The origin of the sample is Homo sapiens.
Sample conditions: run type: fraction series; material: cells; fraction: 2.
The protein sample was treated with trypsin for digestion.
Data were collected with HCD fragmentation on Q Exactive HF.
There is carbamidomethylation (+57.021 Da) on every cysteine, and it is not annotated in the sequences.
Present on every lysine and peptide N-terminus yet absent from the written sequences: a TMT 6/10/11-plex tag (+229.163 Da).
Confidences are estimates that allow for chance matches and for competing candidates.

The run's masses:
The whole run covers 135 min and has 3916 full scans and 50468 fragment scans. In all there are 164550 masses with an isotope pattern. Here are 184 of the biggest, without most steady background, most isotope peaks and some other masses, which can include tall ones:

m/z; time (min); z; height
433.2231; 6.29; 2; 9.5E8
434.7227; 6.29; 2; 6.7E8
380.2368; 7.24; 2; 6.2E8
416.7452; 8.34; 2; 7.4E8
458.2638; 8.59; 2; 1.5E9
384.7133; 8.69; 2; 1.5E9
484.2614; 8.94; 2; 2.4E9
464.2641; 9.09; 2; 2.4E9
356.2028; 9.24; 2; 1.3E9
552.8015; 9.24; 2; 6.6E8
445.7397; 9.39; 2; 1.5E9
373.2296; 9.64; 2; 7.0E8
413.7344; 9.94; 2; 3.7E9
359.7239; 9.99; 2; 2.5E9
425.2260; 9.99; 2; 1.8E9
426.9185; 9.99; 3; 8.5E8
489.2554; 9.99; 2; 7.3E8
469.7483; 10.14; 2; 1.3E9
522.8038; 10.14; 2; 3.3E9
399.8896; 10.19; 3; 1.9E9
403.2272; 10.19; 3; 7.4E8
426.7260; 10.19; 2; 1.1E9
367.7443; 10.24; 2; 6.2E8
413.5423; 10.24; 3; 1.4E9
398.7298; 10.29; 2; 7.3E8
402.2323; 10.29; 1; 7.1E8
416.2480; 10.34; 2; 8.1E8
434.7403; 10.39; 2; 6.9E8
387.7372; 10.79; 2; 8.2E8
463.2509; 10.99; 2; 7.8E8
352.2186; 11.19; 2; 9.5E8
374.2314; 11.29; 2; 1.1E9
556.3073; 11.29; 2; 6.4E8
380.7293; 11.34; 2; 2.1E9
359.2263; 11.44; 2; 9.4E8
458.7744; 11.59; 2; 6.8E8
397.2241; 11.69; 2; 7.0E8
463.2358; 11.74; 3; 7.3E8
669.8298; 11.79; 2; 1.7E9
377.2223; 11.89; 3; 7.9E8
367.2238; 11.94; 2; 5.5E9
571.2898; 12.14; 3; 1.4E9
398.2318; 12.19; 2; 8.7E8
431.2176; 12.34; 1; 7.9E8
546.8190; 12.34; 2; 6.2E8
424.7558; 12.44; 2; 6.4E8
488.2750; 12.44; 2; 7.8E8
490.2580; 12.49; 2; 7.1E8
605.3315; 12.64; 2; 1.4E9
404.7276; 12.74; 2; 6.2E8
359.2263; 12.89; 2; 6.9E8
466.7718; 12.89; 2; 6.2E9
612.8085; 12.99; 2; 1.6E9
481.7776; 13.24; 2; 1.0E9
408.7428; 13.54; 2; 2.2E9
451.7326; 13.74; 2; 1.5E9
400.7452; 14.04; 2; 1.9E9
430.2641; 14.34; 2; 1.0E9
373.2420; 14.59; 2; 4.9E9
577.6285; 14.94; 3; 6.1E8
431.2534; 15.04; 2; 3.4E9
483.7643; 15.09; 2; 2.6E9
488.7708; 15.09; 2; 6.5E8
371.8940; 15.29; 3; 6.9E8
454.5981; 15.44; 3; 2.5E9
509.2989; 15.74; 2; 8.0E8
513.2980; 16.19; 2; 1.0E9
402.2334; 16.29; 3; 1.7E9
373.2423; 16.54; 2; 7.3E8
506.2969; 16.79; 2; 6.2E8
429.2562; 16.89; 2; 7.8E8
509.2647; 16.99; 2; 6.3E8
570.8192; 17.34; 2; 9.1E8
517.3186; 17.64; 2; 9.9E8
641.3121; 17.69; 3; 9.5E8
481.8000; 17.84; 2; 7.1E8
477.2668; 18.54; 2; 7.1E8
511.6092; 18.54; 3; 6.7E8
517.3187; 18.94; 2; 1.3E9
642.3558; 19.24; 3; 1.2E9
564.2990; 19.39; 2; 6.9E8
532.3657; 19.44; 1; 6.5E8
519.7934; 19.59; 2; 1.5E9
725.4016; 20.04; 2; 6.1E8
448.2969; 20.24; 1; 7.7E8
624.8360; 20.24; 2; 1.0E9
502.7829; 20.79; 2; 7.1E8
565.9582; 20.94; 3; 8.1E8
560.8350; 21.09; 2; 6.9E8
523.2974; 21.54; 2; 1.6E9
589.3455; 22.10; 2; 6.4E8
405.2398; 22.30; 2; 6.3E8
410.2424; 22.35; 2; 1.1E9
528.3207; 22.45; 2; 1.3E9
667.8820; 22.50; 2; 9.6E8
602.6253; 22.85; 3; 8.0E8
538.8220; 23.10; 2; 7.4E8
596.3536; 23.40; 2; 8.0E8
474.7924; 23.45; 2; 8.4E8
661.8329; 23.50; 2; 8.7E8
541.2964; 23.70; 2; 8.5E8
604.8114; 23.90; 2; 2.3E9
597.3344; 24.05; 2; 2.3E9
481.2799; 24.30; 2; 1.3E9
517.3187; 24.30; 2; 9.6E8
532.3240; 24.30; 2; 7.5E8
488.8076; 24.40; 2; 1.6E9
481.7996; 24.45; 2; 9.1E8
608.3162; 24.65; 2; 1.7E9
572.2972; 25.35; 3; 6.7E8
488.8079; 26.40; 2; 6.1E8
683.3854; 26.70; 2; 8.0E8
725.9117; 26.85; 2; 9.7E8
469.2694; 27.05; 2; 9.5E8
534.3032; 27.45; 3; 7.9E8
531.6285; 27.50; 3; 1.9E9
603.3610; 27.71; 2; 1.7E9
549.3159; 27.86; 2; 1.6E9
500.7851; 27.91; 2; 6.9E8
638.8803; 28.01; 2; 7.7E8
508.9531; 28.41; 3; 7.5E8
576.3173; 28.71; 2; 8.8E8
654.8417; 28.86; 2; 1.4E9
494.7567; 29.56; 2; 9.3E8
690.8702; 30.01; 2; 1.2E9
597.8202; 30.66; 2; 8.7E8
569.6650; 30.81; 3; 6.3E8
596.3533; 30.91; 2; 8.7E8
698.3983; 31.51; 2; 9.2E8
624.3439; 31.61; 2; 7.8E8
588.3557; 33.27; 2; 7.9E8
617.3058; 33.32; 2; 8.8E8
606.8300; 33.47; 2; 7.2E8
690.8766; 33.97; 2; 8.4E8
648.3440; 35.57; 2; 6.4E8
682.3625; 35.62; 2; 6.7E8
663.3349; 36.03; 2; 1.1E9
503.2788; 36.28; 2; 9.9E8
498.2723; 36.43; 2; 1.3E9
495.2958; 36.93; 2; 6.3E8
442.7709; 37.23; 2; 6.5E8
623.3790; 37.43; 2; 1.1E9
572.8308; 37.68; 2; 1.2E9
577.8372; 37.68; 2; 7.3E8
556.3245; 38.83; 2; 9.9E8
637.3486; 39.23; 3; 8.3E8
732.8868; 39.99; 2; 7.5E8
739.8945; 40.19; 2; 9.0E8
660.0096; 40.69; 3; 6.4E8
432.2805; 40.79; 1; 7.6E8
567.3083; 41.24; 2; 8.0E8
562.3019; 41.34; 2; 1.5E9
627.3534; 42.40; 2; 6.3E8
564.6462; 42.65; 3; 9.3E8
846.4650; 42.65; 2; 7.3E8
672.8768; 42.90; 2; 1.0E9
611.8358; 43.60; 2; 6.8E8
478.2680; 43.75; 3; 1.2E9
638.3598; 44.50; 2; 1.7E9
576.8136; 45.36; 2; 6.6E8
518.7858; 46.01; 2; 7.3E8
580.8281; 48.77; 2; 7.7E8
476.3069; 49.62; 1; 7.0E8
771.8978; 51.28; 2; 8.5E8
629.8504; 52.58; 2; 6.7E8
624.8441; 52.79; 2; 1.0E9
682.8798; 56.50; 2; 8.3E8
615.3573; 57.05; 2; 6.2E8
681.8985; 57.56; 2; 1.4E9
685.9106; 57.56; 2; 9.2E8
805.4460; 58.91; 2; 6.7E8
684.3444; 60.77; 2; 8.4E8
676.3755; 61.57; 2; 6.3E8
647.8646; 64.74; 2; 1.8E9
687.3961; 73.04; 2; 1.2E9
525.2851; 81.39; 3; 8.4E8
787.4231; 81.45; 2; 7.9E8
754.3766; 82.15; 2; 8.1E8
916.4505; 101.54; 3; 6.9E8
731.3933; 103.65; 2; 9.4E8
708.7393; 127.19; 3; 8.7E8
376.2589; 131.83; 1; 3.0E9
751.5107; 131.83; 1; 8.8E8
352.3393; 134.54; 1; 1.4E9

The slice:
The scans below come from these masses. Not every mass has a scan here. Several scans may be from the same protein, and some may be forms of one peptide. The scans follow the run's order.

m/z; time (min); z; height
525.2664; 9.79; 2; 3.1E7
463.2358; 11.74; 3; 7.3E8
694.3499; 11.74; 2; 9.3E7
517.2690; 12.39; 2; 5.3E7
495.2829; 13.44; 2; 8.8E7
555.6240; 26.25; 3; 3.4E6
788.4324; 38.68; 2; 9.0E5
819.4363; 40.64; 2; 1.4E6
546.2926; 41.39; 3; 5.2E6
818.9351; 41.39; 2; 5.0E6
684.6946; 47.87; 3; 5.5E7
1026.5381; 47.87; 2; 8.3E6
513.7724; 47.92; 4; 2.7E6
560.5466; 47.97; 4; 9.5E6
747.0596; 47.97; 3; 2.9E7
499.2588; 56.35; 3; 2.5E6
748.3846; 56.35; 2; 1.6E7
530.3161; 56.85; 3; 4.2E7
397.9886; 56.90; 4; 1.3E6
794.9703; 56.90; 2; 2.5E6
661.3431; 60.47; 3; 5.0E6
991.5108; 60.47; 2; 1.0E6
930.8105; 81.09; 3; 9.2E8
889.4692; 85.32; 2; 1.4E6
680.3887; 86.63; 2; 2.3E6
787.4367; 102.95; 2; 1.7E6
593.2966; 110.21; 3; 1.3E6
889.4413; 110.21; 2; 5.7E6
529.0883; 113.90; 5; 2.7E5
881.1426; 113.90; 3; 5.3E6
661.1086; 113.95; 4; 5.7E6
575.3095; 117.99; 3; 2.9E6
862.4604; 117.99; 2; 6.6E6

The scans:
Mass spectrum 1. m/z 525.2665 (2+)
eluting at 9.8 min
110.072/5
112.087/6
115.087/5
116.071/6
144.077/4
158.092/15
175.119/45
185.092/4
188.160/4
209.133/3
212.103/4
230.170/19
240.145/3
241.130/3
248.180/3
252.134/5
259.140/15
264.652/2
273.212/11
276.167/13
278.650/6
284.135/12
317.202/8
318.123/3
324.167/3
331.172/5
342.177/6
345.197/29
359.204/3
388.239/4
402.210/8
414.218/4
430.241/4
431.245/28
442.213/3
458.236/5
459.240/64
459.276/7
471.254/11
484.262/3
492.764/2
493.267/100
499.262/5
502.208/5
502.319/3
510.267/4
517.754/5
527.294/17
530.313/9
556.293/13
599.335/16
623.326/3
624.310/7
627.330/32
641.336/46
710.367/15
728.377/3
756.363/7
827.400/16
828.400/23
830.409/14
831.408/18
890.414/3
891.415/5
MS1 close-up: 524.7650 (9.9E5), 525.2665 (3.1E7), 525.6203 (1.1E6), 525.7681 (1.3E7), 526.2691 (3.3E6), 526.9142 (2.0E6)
Matched peaks: y1 +R (175.119), y2 +T (276.167), b1 +D (345.197), b2 +N (459.240), b3 +P (556.293), b4 +A (627.330), y1-NH3 (158.092), y2-NH3 (259.140), y3-CH4SO (359.204), y4-CH4SO (430.241), y5-CH4SO (527.294), y6-CH4SO (641.336), b2-NH3 (442.213), b5-CH4SO (710.367), a1 (317.202), a2 (431.245), a4 (599.335), precursor-CH4SO++ (493.267), immonium R-NH3 (112.087), intact tag (230.170)
Best hit: DNPAM[Oxidation]TR, probability 99%

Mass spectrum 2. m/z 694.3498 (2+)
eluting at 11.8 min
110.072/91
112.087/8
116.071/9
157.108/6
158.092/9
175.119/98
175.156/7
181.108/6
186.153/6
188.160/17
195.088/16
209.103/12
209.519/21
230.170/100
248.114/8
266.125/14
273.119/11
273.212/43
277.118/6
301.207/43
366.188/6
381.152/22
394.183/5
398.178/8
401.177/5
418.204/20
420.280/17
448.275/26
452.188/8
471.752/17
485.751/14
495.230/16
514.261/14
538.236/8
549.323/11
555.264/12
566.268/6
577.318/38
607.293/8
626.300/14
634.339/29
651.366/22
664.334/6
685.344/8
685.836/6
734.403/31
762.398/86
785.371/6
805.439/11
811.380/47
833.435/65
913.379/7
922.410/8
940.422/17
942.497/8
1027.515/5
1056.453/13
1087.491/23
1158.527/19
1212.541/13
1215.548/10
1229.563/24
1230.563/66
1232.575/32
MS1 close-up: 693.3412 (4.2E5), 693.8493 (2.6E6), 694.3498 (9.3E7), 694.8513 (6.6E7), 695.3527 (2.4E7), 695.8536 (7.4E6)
Matched peaks: y1 +R (175.119), y4 +GAD (418.204), y5 +H (555.264), y6 +A (626.300), y8 +GQ (811.380), y9 +E (940.422), y10 +F (1087.491), b1 +A (301.207), b2 +F (448.275), b3 +E (577.318), b4 +G (634.339), b5 +Q (762.398), b6 +A (833.435), b7++ +H (485.751), b8 +G (1027.515), b8++ (514.261), b10++ +AD (607.293), y1-H2O (157.108), y1-NH3 (158.092), y2-NH3 (273.119), y4-NH3 (401.177), y5-NH3 (538.236), y9-H2O (922.410), a1 (273.212), a2 (420.280), a3 (549.323), a5 (734.403), a6 (805.439), precursor-H2O++ (685.344), precursor-NH3++ (685.836), int AH-CO (181.108), int HG (195.088), int AH (209.103), int AHG (266.125), int FE (277.118), int HGAD (381.152), int GQAH (394.183), immonium H (110.072), immonium R-NH3 (112.087), intact tag (230.170)
Best hit: AFEGQAHGADR, probability 99%

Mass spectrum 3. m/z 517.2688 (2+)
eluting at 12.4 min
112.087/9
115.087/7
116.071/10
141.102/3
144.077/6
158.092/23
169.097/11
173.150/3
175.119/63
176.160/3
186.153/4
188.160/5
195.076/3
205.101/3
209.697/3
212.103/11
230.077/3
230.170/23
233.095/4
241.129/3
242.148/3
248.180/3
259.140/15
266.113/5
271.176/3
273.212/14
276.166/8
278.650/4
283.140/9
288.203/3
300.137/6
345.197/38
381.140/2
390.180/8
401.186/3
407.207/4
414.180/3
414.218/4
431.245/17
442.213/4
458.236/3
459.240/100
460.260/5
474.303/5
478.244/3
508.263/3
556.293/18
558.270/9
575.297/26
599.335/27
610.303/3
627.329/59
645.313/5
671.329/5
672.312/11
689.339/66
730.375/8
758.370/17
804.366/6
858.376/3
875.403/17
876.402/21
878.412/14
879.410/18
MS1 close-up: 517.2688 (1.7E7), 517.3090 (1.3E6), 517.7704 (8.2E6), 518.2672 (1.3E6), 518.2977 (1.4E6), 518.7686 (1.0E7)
Against scan 1, this peptide measures about 16.00 Da lighter. The peaks in common include scan 1's b1, b2, b3, b4, y1 and y2.
Matched peaks: y1 +R (175.119), y2 +T (276.166), y3 +M (407.207), y4 +A (478.244), y5 +P (575.297), y6 +N (689.339), b1 +D (345.197), b2 +N (459.240), b3 +P (556.293), b4 +A (627.329), b5 +M (758.370), y1-NH3 (158.092), y2-NH3 (259.140), y3-NH3 (390.180), y5-NH3 (558.270), y6-H2O (671.329), y6-NH3 (672.312), b2-NH3 (442.213), b4-NH3 (610.303), a2 (431.245), a4 (599.335), a5 (730.375), precursor-H2O++ (508.263), int PA-CO (141.102), int PA (169.097), int MT-CO (205.101), int NP (212.103), int MT (233.095), int NPA (283.140), int PAM (300.137), int PAMT (401.186), int NPAM (414.180), immonium R-NH3 (112.087), intact tag (230.170)
Best hit: DNPAMTR, probability 99%

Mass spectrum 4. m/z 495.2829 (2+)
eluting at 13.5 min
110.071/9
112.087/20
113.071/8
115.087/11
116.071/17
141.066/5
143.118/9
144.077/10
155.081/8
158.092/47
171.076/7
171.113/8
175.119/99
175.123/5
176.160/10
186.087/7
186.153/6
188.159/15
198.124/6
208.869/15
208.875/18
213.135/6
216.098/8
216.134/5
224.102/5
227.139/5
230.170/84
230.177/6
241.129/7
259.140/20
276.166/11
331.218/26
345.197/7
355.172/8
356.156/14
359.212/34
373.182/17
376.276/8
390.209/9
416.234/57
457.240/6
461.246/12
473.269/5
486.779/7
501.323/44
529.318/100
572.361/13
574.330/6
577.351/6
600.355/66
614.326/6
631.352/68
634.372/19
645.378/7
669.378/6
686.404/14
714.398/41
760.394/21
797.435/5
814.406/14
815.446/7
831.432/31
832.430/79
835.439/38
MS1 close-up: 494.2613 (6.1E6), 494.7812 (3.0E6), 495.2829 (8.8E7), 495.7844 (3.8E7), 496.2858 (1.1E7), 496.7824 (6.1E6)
Matched peaks: y1 +R (175.119), y2 +T (276.166), y3 +N (390.209), y4 +A (461.246), y5 +L (574.330), y6 +G (631.352), b1 +E (359.212), b2 +G (416.234), b3 +L (529.318), b4 +A (600.355), b5 +N (714.398), b6 +T (815.446), y1-NH3 (158.092), y2-NH3 (259.140), y3-NH3 (373.182), y6-NH3 (614.326), b6-H2O (797.435), a1 (331.218), a3 (501.323), a4 (572.361), a5 (686.404), int GL-CO (143.118), int GL (171.113), int AN (186.087), int NT (216.098), immonium R-NH3 (112.087), intact tag (230.170)
Best hit: EGLANTR, probability 99%

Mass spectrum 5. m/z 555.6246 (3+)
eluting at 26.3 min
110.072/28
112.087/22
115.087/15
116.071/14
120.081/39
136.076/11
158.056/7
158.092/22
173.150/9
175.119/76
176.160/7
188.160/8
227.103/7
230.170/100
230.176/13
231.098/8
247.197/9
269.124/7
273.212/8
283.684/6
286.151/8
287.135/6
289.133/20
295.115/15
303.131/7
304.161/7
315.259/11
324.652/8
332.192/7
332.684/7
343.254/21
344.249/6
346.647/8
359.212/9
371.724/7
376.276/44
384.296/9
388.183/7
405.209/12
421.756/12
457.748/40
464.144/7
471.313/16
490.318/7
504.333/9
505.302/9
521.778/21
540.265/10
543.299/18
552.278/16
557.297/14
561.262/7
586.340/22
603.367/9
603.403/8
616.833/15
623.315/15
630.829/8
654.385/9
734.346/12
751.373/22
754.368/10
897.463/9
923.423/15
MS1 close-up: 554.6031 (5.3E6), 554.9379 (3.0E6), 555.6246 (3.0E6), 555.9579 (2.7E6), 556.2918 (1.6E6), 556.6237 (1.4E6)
Matched peaks: y1 +R (175.119), y2 +E (304.161), y3 +T (405.209), y4 +F (552.278), y5 +A (623.315), y6 +Q (751.373), y8 +GD (923.423), y9++ +R (540.265), b1 +I (343.254), b2 +Q (471.313), b3 +D (586.340), b4++ +R (371.724), b6++ +GD (457.748), b7++ +Q (521.778), b8++ +A (557.297), b9++ +F (630.829), y1-NH3 (158.092), y2-H2O (286.151), y2-NH3 (287.135), y3-NH3 (388.183), y6-NH3 (734.346), b6-NH3 (897.463), a1 (315.259), int TE (231.098), immonium R-NH3 (112.087), immonium F (120.081), intact tag (230.170)
Best hit: IQDRGDQAFTER, probability 99%

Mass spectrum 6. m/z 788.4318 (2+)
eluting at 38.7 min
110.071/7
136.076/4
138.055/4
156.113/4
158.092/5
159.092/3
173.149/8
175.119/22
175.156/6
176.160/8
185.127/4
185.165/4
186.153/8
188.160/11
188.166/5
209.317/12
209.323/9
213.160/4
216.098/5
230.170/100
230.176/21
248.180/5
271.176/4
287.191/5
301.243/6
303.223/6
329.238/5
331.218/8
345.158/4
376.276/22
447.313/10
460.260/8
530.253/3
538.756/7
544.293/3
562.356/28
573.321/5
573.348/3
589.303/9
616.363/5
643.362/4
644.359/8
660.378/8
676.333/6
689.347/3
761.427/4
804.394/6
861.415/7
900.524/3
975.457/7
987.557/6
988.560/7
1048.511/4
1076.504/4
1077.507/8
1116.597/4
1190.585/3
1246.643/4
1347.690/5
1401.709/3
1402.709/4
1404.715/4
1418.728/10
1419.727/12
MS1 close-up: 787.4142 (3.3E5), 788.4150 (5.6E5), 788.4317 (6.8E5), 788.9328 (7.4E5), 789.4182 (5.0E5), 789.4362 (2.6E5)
Matched peaks: y1 +R (175.119), y8 (900.524), y9 +S (987.557), y10 +E (1116.597), b1 +T (331.218), b2 +E (460.260), b3 +E (589.303), b4 +S (676.333), b5 +Q (804.394), b6 +G (861.415), b7 +N (975.457), b8 +T (1076.504), y1-NH3 (158.092), y2-NH3 (271.176), a1 (303.223), a8 (1048.511), intact tag (230.170)
Best hit: TEESQGNTLVIR, probability 99%

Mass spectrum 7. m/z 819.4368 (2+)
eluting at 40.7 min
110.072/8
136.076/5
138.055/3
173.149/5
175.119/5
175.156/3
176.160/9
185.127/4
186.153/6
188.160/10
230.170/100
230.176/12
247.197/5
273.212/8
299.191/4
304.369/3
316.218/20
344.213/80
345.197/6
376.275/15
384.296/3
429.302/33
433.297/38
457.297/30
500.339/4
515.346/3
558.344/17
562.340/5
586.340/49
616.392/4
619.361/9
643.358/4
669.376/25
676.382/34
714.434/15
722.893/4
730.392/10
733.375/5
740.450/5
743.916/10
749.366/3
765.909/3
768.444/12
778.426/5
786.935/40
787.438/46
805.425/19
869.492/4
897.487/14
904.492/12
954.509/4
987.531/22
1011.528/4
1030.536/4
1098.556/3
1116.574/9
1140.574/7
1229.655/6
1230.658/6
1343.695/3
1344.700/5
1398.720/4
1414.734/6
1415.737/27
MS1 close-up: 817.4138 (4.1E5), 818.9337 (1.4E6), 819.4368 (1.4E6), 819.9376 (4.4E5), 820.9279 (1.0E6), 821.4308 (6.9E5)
Matched peaks: y1 +K (376.275), y2 +G (433.297), y3 +E (562.340), y4 +G (619.361), y5 +G (676.382), y6 +E (805.425), y7 +V (904.492), b1 +N (344.213), b2 +I (457.297), b3 +E (586.340), b4 +M[Oxidation] (733.375), y8-CH4SO (987.531), y9-CH4SO (1116.574), y10-CH4SO (1229.655), b4-CH4SO (669.376), b5-CH4SO (768.444), b6-CH4SO (897.487), b7-CH4SO (954.509), b8-CH4SO (1011.528), b9-CH4SO (1140.574), a1 (316.218), a2 (429.302), a3 (558.344), precursor-CH4SO++ (786.935), intact tag (230.170), precursor-CH4SO++ isotope (787.438), y10-CH4SO isotope (1230.658)
Best hit: NIEM[Oxidation]VEGGEGK with an M+1 precursor, probability 99%

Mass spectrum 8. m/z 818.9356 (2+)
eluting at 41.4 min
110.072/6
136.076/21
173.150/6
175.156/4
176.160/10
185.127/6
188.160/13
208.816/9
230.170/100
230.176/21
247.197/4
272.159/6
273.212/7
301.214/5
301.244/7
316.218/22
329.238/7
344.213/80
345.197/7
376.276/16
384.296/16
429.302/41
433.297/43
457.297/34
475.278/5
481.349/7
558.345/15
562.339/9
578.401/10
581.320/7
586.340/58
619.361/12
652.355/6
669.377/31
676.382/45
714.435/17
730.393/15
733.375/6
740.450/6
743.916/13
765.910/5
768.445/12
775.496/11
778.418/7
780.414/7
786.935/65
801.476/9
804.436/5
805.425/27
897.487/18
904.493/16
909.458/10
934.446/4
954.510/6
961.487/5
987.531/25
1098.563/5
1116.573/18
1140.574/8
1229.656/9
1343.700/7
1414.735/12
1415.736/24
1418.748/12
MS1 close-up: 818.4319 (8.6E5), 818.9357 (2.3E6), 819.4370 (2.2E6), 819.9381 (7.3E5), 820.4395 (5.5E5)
Matched peaks: y1 +K (376.276), y2 +G (433.297), y3 +E (562.339), y4 +G (619.361), y5 +G (676.382), y6 +E (805.425), y7 +V (904.493), b1 +N (344.213), b2 +I (457.297), b3 +E (586.340), b4 +M[Oxidation] (733.375), b6 +VE (961.487), y8-CH4SO (987.531), y9-CH4SO (1116.573), y10-CH4SO (1229.656), b4-CH4SO (669.377), b5-CH4SO (768.445), b6-CH4SO (897.487), b7-CH4SO (954.510), b9-CH4SO (1140.574), a1 (316.218), a2 (429.302), a3 (558.345), precursor-CH4SO++ (786.935), intact tag (230.170)
Best hit: NIEM[Oxidation]VEGGEGK, probability 99%

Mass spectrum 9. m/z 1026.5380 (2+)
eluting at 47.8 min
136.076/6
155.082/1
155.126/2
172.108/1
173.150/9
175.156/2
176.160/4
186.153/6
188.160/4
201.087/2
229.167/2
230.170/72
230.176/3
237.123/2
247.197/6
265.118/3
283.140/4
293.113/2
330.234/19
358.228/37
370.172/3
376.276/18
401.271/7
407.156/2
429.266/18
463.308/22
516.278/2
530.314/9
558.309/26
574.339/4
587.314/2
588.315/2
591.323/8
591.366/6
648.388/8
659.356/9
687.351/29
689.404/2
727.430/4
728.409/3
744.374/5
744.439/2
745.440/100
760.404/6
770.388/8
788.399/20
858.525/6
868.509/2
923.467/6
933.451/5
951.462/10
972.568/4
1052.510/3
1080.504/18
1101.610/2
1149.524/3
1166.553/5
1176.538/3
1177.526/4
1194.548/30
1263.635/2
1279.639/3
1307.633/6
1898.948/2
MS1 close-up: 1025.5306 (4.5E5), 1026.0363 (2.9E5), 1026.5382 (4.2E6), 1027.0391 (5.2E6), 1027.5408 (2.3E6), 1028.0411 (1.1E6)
Matched peaks: y1 +K (376.276), y2 +S (463.308), y3 +Q (591.366), y4 +G (648.388), y5 +P (745.440), y6 +I (858.525), y7 +N (972.568), y8 +E (1101.610), b1 +Q (358.228), b2 +A (429.266), b3 +E (558.309), b4 +E (687.351), b5 +T (788.399), b6 +Y (951.462), b7 +E (1080.504), b8 +N (1194.548), b9 +I (1307.633), y3-NH3 (574.339), y5-H2O (727.430), y5-NH3 (728.409), b5-H2O (770.388), b6-H2O (933.451), b8-H2O (1176.538), b8-NH3 (1177.526), a1 (330.234), a2 (401.271), a3 (530.314), a4 (659.356), a5 (760.404), a6 (923.467), a7 (1052.510), a8 (1166.553), a9 (1279.639), int PG (155.082), int AE (201.087), int TY-CO (237.123), int TY (265.118), int PGQ (283.140), int YE (293.113), int PGQS (370.172), int YEN (407.156), immonium Y (136.076), intact tag (230.170)
Best hit: QAEETYENIPGQSK, probability 99%

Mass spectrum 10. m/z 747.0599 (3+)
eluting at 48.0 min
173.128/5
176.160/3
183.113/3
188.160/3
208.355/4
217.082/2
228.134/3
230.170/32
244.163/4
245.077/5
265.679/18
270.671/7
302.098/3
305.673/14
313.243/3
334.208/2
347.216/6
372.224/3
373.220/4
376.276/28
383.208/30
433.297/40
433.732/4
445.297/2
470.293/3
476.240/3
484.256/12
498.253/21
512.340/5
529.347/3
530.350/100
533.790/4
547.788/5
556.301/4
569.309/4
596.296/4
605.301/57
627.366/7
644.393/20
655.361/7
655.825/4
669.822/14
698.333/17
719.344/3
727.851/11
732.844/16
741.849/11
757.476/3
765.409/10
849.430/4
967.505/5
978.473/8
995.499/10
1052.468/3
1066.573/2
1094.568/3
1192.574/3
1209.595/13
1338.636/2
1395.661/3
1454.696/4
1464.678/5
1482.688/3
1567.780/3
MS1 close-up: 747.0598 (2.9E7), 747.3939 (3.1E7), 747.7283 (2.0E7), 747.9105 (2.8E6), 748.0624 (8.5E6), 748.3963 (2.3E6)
Matched peaks: y1 +K (376.276), y2 +G (433.297), y3 +P (530.350), y3++ (265.679), y4 +N (644.393), y5 +L (757.476), b2++ +TR (244.163), b4 +YD (765.409), b4++ (383.208), b5++ +T (433.732), b6 +E (995.499), b6++ (498.253), b7 +V (1094.568), b7++ (547.788), b8 +D (1209.595), b8++ (605.301), b9 +E (1338.636), b9++ (669.822), b10 +G (1395.661), b10++ (698.333), b11 +S (1482.688), b11++ (741.849), y3-H2O (512.340), y4-NH3 (627.366), b2-NH3 (470.293), b5-NH3 (849.430), b6-NH3 (978.473), b8-NH3 (1192.574), b8-H2O++ (596.296), b11-H2O (1464.678), b11-H2O++ (732.844), a6 (967.505), a7 (1066.573), a11 (1454.696), int DT (217.082), int LN (228.134), int DE (245.077), int DEG (302.098), intact tag (230.170)
Best hit: TRYDTEVDEGSLNPGK, probability 99%

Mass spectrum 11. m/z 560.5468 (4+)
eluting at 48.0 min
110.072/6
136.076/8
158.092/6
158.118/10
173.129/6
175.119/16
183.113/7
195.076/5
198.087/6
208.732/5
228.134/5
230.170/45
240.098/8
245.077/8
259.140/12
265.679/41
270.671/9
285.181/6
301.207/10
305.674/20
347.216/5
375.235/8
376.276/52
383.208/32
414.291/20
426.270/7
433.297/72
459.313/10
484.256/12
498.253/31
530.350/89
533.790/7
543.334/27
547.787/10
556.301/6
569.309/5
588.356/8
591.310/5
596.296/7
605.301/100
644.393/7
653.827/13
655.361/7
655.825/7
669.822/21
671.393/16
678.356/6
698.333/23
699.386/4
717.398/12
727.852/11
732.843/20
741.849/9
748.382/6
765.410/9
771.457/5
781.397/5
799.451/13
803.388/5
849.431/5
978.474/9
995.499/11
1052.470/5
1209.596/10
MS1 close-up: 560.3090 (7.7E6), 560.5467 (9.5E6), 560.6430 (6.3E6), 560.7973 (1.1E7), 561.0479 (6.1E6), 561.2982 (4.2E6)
Same neutral mass as scan 10, in a different charge state and at about the same time. Recurring here: scan 10's b9++, b10++, b11++, y1, y2, y3, y3++ and y4.
Matched peaks: y1 +K (376.276), y2 +G (433.297), y3 +P (530.350), y3++ (265.679), y4 +N (644.393), b4 (765.410), b4++ (383.208), b6 +TE (995.499), b6++ (498.253), b7++ +V (547.787), b8 +D (1209.596), b8++ (605.301), b9++ +E (669.822), b10++ +G (698.333), b11++ +S (741.849), y11-H2O++ (678.356), b4-NH3 (748.382), b5-NH3 (849.431), b6-NH3 (978.474), b8-H2O++ (596.296), b11-H2O++ (732.843), int LN (228.134), int DE (245.077), immonium Y (136.076), intact tag (230.170)
Best hit: TRYDTEVDEGSLNPGK, probability 99%

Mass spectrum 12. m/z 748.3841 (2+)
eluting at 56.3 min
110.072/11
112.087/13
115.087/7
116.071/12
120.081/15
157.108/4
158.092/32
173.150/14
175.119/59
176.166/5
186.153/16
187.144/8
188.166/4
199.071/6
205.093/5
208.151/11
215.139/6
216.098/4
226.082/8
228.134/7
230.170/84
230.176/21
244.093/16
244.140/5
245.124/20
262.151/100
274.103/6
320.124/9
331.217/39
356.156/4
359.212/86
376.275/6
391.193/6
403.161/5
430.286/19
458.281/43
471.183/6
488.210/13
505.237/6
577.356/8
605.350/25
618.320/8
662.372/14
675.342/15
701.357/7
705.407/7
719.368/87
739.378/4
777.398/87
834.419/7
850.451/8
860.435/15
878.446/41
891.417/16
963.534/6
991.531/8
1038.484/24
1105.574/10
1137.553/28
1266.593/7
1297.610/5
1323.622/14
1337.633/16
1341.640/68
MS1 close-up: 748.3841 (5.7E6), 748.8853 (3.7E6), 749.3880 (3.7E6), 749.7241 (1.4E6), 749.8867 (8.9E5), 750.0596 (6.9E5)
Matched peaks: y1 +R (175.119), y2 +S (262.151), y3 +E (391.193), y4 +N (505.237), y5 +L (618.320), y6 +T (719.368), y8 +GD (891.417), y9 +F (1038.484), y10 +V (1137.553), b1 +E (359.212), b2 +V (458.281), b3 +F (605.350), b4 +G (662.372), b5 +D (777.398), b6 +T (878.446), b7 +L (991.531), b8 +N (1105.574), y1-H2O (157.108), y1-NH3 (158.092), y2-H2O (244.140), y2-NH3 (245.124), y4-NH3 (488.210), y6-H2O (701.357), b6-H2O (860.435), a1 (331.217), a2 (430.286), a3 (577.356), a6 (850.451), a7 (963.534), precursor-H2O++ (739.378), int TL-CO (187.144), int TL (215.139), int NE-CO (216.098), int NE-H2O (226.082), int LN (228.134), int NE (244.093), int GDT (274.103), int FGD (320.124), immonium R-NH3 (112.087), immonium F (120.081), intact tag (230.170)
Best hit: EVFGDTLNESR, probability 99%

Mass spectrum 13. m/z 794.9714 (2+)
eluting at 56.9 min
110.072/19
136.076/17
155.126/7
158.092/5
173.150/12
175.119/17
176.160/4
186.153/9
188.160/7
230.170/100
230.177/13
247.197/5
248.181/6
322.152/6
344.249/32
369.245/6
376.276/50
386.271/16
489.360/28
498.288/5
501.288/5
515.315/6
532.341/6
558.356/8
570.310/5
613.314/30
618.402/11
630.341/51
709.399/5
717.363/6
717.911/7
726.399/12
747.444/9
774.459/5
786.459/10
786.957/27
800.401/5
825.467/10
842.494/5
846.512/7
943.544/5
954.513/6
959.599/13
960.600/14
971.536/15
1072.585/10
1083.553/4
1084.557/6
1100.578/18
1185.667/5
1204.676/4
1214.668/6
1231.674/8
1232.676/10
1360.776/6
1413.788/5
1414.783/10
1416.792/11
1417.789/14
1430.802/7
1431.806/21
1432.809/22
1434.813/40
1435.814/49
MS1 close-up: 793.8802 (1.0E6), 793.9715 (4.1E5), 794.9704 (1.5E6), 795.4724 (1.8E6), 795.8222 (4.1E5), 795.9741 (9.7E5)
Matched peaks: y1 +K (376.276), y2 +I (489.360), y3 +E (618.402), y4 +E (747.444), y5 +V (846.512), y6 +L (959.599), b1 +R (386.271), b2 +E (515.315), b3 +D (630.341), b5 +LV (842.494), b6 +E (971.536), b7 +E (1100.578), b2-NH3 (498.288), b3-NH3 (613.314), b4-NH3 (726.399), b5-NH3 (825.467), b6-NH3 (954.513), b7-NH3 (1083.553), a6 (943.544), a7 (1072.585), precursor-NH3++ (786.459), intact tag (230.170), y6 isotope (960.600)
Best hit: REDLVEEIK, probability 99%

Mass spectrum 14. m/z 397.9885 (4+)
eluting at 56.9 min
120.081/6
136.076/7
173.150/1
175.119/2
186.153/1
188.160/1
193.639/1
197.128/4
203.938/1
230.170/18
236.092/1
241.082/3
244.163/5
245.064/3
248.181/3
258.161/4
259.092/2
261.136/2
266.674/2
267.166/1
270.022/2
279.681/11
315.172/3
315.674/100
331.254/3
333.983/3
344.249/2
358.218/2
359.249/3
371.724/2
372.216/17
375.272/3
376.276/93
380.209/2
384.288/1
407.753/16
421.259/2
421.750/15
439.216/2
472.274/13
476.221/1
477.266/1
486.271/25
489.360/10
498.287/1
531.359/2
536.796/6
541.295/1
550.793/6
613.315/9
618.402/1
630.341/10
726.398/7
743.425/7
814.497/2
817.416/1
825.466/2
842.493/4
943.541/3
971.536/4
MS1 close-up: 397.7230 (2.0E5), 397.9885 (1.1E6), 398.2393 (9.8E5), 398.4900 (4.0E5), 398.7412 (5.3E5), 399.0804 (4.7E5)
The same neutral mass as scan 13, at another charge and at about the same time. Recurring here: scan 13's b3, b5, b6, y1, y2 and y3.
Matched peaks: y1 +K (376.276), y2 +I (489.360), y3 +E (618.402), b1++ +R (193.639), b2++ +E (258.161), b3 +D (630.341), b3++ (315.674), b4 +L (743.425), b4++ (372.216), b5 +V (842.493), b5++ (421.750), b6 +E (971.536), b6++ (486.271), b7++ +E (550.793), y1-NH3 (359.249), b2-NH3 (498.287), b3-NH3 (613.315), b4-NH3 (726.398), b5-NH3 (825.466), b6-H2O++ (477.266), a5 (814.497), a6 (943.541), int EE-H2O (241.082), int EE (259.092), intact tag (230.170)
Best hit: REDLVEEIK, probability 99%

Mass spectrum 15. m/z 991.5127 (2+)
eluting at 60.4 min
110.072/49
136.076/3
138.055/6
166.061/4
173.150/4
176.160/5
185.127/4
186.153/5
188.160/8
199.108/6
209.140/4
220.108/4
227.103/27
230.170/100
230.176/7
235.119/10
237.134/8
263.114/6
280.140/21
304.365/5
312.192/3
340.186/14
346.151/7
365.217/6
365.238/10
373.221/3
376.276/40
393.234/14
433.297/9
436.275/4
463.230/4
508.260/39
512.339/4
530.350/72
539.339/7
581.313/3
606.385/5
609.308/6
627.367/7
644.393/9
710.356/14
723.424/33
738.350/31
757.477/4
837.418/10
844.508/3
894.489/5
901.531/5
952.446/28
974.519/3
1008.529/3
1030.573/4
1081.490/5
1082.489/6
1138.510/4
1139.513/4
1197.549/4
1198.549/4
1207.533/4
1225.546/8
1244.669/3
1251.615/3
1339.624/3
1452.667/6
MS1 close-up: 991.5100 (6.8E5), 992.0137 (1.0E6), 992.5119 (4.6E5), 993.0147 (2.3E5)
Relative to scan 10, this peptide measures about 257.15 Da lighter. Shared peaks include scan 10's y1, y2, y3, y4 and y5. Moved by the same mass: scan 10's b4 to 508.260 (b2 here), b6 to 738.350 (b4 here), b7 to 837.418 (b5 here), b8 to 952.446 (b6 here), b9 to 1081.490 (b7 here).
Matched peaks: y1 +K (376.276), y2 +G (433.297), y3 +P (530.350), y4 +N (644.393), y5 +L (757.477), y6 +S (844.508), y7 +G (901.531), y8 +E (1030.573), y10 +VD (1244.669), b1 +Y (393.234), b2 +D (508.260), b3 +T (609.308), b4 +E (738.350), b5 +V (837.418), b6 +D (952.446), b7 +E (1081.490), b8 +G (1138.510), b9 +S (1225.546), b11 +LN (1452.667), y3-H2O (512.339), y4-NH3 (627.367), b9-H2O (1207.533), a1 (365.238), a3 (581.313), a4 (710.356), a9 (1197.549), immonium Y (136.076), intact tag (230.170), b7 isotope (1082.489), b8 isotope (1139.513), a9 isotope (1198.549)
Best hit: YDTEVDEGSLNPGK, probability 99%

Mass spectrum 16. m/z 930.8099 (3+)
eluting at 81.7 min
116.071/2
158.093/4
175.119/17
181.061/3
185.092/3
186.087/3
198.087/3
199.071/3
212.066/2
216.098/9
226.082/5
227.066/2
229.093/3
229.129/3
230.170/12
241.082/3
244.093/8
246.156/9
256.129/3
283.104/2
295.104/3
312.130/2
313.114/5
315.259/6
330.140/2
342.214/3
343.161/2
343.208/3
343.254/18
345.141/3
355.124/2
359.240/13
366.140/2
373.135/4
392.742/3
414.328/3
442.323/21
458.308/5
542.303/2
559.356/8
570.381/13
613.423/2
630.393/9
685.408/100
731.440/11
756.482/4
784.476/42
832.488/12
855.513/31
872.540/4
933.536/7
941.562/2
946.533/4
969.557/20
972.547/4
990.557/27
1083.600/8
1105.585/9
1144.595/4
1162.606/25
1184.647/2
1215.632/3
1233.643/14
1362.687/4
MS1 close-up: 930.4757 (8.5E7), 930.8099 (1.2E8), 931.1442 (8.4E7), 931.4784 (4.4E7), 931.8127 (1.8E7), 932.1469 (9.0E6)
Matched peaks: none
Best hit: unidentified

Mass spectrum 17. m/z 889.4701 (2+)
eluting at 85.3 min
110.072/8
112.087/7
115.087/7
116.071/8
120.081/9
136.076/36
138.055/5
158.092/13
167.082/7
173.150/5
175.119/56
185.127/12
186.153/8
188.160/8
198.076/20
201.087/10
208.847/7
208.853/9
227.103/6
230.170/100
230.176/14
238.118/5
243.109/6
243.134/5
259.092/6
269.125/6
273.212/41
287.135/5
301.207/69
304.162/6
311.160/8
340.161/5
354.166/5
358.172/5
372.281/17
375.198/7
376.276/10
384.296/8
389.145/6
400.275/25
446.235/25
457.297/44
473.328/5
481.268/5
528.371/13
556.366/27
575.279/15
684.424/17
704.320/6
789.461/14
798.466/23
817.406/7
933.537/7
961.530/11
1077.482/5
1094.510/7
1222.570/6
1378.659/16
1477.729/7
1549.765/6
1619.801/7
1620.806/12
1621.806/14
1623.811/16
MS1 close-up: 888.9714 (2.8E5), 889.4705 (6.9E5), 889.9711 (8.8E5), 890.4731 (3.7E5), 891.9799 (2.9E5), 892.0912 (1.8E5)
Matched peaks: y1 +R (175.119), y2 +E (304.162), y3 +A (375.198), y4 +A (446.235), y5 +E (575.279), y6 +E (704.320), y7 +L (817.406), y9 +NY (1094.510), y10 +Q (1222.570), y12 +GV (1378.659), y13 +V (1477.729), b1 +A (301.207), b2 +V (400.275), b3 +G (457.297), b4 +V (556.366), b5 +Q (684.424), b6 +N (798.466), b7 +Y (961.530), y1-NH3 (158.092), y2-NH3 (287.135), y3-NH3 (358.172), y9-NH3 (1077.482), a1 (273.212), a2 (372.281), a4 (528.371), a7 (933.537), int EA (201.087), int QN (243.109), int LE (243.134), int EE (259.092), immonium R-NH3 (112.087), immonium Y (136.076), intact tag (230.170)
Best hit: AVGVQNYLEEAAER, probability 99%

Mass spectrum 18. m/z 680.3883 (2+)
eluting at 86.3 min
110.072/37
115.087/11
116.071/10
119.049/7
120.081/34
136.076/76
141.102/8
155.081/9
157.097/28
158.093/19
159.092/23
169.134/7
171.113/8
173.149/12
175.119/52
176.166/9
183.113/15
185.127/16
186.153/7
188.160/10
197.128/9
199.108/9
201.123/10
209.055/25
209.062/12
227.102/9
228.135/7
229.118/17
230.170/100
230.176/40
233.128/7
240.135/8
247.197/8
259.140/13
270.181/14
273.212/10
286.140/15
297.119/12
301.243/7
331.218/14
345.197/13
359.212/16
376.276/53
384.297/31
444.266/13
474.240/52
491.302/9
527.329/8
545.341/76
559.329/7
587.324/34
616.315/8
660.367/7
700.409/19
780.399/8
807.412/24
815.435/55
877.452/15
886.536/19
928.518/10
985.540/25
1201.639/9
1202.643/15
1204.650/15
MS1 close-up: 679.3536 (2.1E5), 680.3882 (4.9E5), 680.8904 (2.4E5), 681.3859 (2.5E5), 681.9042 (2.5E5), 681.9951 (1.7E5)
Matched peaks: y1 +R (175.119), y5 (545.341), y6 +D (660.367), y8 +LI (886.536), b1 +E (359.212), b2 +D (474.240), b3 +L (587.324), b4 +I (700.409), b5 +D (815.435), b6 +L (928.518), b7 +G (985.540), y1-NH3 (158.093), y2-NH3 (259.140), y5-H2O (527.329), a1 (331.218), a3 (559.329), int LGV (270.181), int DLG (286.140), intact tag (230.170)
Best hit: EDLIDLGVTR, probability 99%

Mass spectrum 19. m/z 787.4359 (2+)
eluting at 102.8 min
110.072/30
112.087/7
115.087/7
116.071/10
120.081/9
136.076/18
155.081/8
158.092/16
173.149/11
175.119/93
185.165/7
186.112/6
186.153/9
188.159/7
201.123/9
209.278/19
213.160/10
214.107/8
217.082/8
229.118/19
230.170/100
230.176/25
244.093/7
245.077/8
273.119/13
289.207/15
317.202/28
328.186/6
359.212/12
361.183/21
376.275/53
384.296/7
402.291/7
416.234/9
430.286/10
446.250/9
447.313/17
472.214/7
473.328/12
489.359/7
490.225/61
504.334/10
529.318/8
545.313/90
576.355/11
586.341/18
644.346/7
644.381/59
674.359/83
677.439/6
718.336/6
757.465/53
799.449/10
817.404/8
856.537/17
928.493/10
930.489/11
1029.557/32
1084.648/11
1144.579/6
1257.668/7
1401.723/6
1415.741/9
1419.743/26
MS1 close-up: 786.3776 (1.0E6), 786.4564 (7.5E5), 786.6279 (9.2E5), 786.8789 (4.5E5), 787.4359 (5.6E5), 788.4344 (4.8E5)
Matched peaks: y1 +R (175.119), y3 +AD (361.183), y4 +E (490.225), y6 +LD (718.336), y7 +V (817.404), y8 +L (930.489), y9 +V (1029.557), y10 +D (1144.579), y11 +L (1257.668), b1 +S (317.202), b2 +L (430.286), b3 +D (545.313), b4 +V (644.381), b5 +L (757.465), b6 +V (856.537), b8 +LD (1084.648), y1-NH3 (158.092), y2-NH3 (273.119), y4-H2O (472.214), a1 (289.207), a2 (402.291), int VL-CO (185.165), int LD-CO (201.123), int VL (213.160), int DE-CO (217.082), int LD (229.118), int DE (245.077), int LDV (328.186), immonium R-NH3 (112.087), intact tag (230.170)
Best hit: SLDVLVLDEADR, probability 99%

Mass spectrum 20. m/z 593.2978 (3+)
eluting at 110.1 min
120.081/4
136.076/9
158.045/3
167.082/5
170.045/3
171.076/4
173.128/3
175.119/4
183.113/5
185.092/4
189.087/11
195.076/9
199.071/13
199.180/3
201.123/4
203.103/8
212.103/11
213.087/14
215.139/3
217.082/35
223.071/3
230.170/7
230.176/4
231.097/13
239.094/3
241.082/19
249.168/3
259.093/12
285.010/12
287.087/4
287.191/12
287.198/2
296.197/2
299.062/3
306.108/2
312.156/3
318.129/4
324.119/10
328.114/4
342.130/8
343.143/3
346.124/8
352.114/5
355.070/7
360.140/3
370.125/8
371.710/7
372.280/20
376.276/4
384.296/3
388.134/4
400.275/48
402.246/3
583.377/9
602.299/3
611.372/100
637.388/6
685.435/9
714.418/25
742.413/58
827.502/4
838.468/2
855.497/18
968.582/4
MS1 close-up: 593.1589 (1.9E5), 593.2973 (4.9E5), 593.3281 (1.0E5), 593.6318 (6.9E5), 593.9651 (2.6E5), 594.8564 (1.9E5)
Matched peaks: b1 +G (287.191), b2 +I (400.275), b4 +PN (611.372), b5 +M (742.413), b6 +L (855.497), b7 +L (968.582), y2-H2O (217.082), y3-H2O (318.129), b6-NH3 (838.468), a2 (372.280), a4 (583.377), a5 (714.418), a6 (827.502), int LS-CO (173.128), int LS-H2O (183.113), int LS (201.123), int ET-CO (203.103), int PN (212.103), int ET-H2O (213.087), int ET (231.097), int EE-H2O (241.082), int EE (259.093), int SEE-H2O (328.114), int EET-H2O (342.130), int PNM (343.143), int SEE (346.124), int EET (360.140), int EEE-H2O (370.125), int EEE (388.134), intact tag (230.170)
Best hit: GIPNMLLSEEETES, probability 90%

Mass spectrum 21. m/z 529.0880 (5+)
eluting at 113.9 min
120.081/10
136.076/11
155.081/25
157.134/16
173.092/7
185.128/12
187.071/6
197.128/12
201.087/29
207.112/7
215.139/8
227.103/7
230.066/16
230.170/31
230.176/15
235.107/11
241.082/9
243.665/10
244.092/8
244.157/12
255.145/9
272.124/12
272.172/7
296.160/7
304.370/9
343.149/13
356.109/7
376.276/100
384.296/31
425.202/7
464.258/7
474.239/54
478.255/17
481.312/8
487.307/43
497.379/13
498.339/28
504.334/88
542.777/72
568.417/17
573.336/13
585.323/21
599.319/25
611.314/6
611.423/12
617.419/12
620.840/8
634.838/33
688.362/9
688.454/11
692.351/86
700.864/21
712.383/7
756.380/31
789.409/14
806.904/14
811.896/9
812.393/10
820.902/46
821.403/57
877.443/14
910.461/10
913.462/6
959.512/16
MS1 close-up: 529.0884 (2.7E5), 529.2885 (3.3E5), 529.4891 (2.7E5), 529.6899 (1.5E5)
Matched peaks: y1 +K (376.276), y2 +Q (504.334), y3 +L (617.419), y4 +A (688.454), b2 +ED (474.239), b6++ (478.255), b7++ +E (542.777), b8++ +I (599.319), b9++ +A (634.838), b10++ +D (692.351), b11++ +Q (756.380), b12++ +E (820.902), b13++ +L (877.443), y2-NH3 (487.307), y2-NH3++ (244.157), b4-NH3 (712.383), b12-H2O++ (811.896), b12-NH3++ (812.393), int IA-CO (157.134), int AE-CO (173.092), int IA (185.128), int AD (187.071), int AE (201.087), int PE (227.103), int DQ (244.092), int AEA (272.124), intact tag (230.170), b12++ isotope (821.403)
Best hit: EDVRPEEIADQELAEALQK, probability 99%

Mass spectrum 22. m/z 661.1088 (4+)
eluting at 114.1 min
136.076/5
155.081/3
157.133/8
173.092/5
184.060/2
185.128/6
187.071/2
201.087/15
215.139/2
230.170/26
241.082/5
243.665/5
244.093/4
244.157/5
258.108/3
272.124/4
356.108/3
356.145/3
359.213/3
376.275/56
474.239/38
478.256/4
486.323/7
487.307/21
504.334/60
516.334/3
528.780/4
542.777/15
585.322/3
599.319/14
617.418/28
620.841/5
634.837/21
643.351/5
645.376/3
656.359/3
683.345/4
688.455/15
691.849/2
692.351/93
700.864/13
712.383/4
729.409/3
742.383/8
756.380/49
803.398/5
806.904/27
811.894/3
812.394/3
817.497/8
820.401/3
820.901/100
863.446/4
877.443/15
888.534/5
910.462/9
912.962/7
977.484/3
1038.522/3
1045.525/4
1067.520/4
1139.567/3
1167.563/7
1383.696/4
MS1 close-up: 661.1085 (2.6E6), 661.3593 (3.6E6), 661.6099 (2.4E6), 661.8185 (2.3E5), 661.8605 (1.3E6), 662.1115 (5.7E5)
Same neutral mass as scan 21, at another charge and at about the same time. The peaks in common include scan 21's b10++, b11++, b12++, b13++, y1, y2, y3 and y4.
Matched peaks: y1 +K (376.275), y2 +Q (504.334), y3 +L (617.418), y4 +A (688.455), y5 +E (817.497), y6 +A (888.534), b1 +E (359.213), b2 +D (474.239), b4 +VR (729.409), b6++ +PE (478.256), b7++ +E (542.777), b8++ +I (599.319), b9++ +A (634.837), b10 +D (1383.696), b10++ (692.351), b11++ +Q (756.380), b12++ +E (820.901), b13++ +L (877.443), b14++ +A (912.962), b15++ +E (977.484), y2-H2O (486.323), y2-NH3 (487.307), y2-NH3++ (244.157), b4-NH3 (712.383), b7-NH3 (1067.520), b10-H2O++ (683.345), b12-H2O++ (811.894), b12-NH3++ (812.394), int IA-CO (157.133), int AE-CO (173.092), int IA (185.128), int AD (187.071), int AE (201.087), int DQ (244.093), int QE (258.108), int AEA (272.124), int PEE (356.145), intact tag (230.170)
Best hit: EDVRPEEIADQELAEALQK, probability 99%

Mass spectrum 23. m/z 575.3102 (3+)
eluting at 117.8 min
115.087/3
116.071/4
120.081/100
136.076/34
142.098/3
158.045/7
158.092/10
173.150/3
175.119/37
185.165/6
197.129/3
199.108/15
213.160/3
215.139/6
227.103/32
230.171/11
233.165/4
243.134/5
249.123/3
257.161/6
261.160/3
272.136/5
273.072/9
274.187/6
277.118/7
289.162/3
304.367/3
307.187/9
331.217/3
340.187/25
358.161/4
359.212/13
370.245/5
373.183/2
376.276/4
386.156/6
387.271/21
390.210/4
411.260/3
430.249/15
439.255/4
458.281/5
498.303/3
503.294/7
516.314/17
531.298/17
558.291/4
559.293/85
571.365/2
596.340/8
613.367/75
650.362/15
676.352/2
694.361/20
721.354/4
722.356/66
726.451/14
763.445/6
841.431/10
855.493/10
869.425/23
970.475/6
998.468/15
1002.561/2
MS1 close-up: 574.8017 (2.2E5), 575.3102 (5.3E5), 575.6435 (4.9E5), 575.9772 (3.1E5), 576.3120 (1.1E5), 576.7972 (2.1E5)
Matched peaks: y1 +R (175.119), y2 +V (274.187), y3 +L (387.271), y4 +E (516.314), y5 +P (613.367), y5++ (307.187), y6 +L (726.451), y7 +E (855.493), y8 +F (1002.561), b1 +E (359.212), b2 +A (430.249), b3 +E (559.293), b4 +Y (722.356), b5 +F (869.425), b6 +E (998.468), y1-NH3 (158.092), y2-NH3 (257.161), y3-NH3 (370.245), y4-H2O (498.303), y5-NH3 (596.340), a1 (331.217), a3 (531.298), a4 (694.361), a5 (841.431), a6 (970.475), int LV-CO (185.165), int PE-CO (199.108), int LV (213.160), int EL-CO (215.139), int PE (227.103), int EL (243.134), int FE-CO (249.123), int FE (277.118), int ELP (340.187), int PELV (439.255), immonium F (120.081), immonium Y (136.076), intact tag (230.171)
Best hit: EAEYFELPELVR, probability 99%

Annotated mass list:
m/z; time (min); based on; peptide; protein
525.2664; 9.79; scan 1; DNPAM[Oxidation]TR; HARS1
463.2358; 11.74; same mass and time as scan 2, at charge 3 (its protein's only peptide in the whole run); AFEGQAHGADR; SLC2A14 (or a close relative) (rests on one peptide)
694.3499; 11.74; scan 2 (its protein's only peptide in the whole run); AFEGQAHGADR; SLC2A14 (or a close relative) (rests on one peptide)
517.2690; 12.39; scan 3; DNPAMTR; HARS1
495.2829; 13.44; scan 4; EGLANTR; HKDC1
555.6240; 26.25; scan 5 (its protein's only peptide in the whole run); IQDRGDQAFTER; MAPKAPK2 (rests on one peptide)
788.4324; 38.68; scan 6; TEESQGNTLVIR; SHANK2
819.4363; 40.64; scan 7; NIEM[Oxidation]VEGGEGK with an M+1 precursor; HKDC1
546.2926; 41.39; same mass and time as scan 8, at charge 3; NIEM[Oxidation]VEGGEGK; HKDC1
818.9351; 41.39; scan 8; NIEM[Oxidation]VEGGEGK; HKDC1
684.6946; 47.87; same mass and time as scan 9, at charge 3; QAEETYENIPGQSK; IPO5
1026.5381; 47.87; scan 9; QAEETYENIPGQSK; IPO5
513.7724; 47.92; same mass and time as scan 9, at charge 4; QAEETYENIPGQSK; IPO5
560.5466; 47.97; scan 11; TRYDTEVDEGSLNPGK; HKDC1
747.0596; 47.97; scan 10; TRYDTEVDEGSLNPGK; HKDC1
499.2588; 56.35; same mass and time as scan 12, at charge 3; EVFGDTLNESR; KCTD12 (or a close relative)
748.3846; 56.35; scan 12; EVFGDTLNESR; KCTD12 (or a close relative)
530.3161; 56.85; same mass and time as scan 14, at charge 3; REDLVEEIK; HARS1
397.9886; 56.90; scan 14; REDLVEEIK; HARS1
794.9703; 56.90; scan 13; REDLVEEIK; HARS1
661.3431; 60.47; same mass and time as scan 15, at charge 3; YDTEVDEGSLNPGK; HKDC1
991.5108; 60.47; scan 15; YDTEVDEGSLNPGK; HKDC1
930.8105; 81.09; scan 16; no label; -
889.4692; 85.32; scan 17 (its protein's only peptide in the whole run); AVGVQNYLEEAAER; PUSL1 (rests on one peptide)
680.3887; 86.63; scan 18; EDLIDLGVTR; SHANK2
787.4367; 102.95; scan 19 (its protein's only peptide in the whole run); SLDVLVLDEADR; DDX55 (rests on one peptide)
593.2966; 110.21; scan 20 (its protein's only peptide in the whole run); GIPNMLLSEEETES; TRMT112 (rests on one peptide)
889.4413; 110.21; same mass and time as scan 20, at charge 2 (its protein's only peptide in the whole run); GIPNMLLSEEETES; TRMT112 (rests on one peptide)
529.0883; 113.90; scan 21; EDVRPEEIADQELAEALQK; DDI2
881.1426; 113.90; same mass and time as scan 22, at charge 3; EDVRPEEIADQELAEALQK; DDI2
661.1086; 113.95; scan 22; EDVRPEEIADQELAEALQK; DDI2
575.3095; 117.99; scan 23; EAEYFELPELVR; KCTD12
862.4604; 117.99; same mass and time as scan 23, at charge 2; EAEYFELPELVR; KCTD12

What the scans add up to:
- Scans 1, 3, 13 and 14: 2 peptides of Histidine--tRNA ligase, cytoplasmic (HARS1, P12081). These scans cover residues 159-165 and 491-499 of its 509 residues.
- Scans 4, 7, 8, 10, 11 and 15: 4 peptides of Hexokinase HKDC1 (HKDC1, Q2TB90). These scans cover residues 347-353, 691-701 and 722-737 of its 917 residues.
- Scans 6 and 18: 2 peptides of SH3 and multiple ankyrin repeat domains protein 2 (SHANK2, Q9UPX8). These scans cover residues 49-60 and 1823-1832 of its 1849 residues.
- Scans 12 and 23: 2 peptides of BTB/POZ domain-containing protein KCTD12 (KCTD12, Q96CX2). These scans cover residues 116-127 and 247-257 of its 325 residues. 1 of the peptides could also come from a close relative.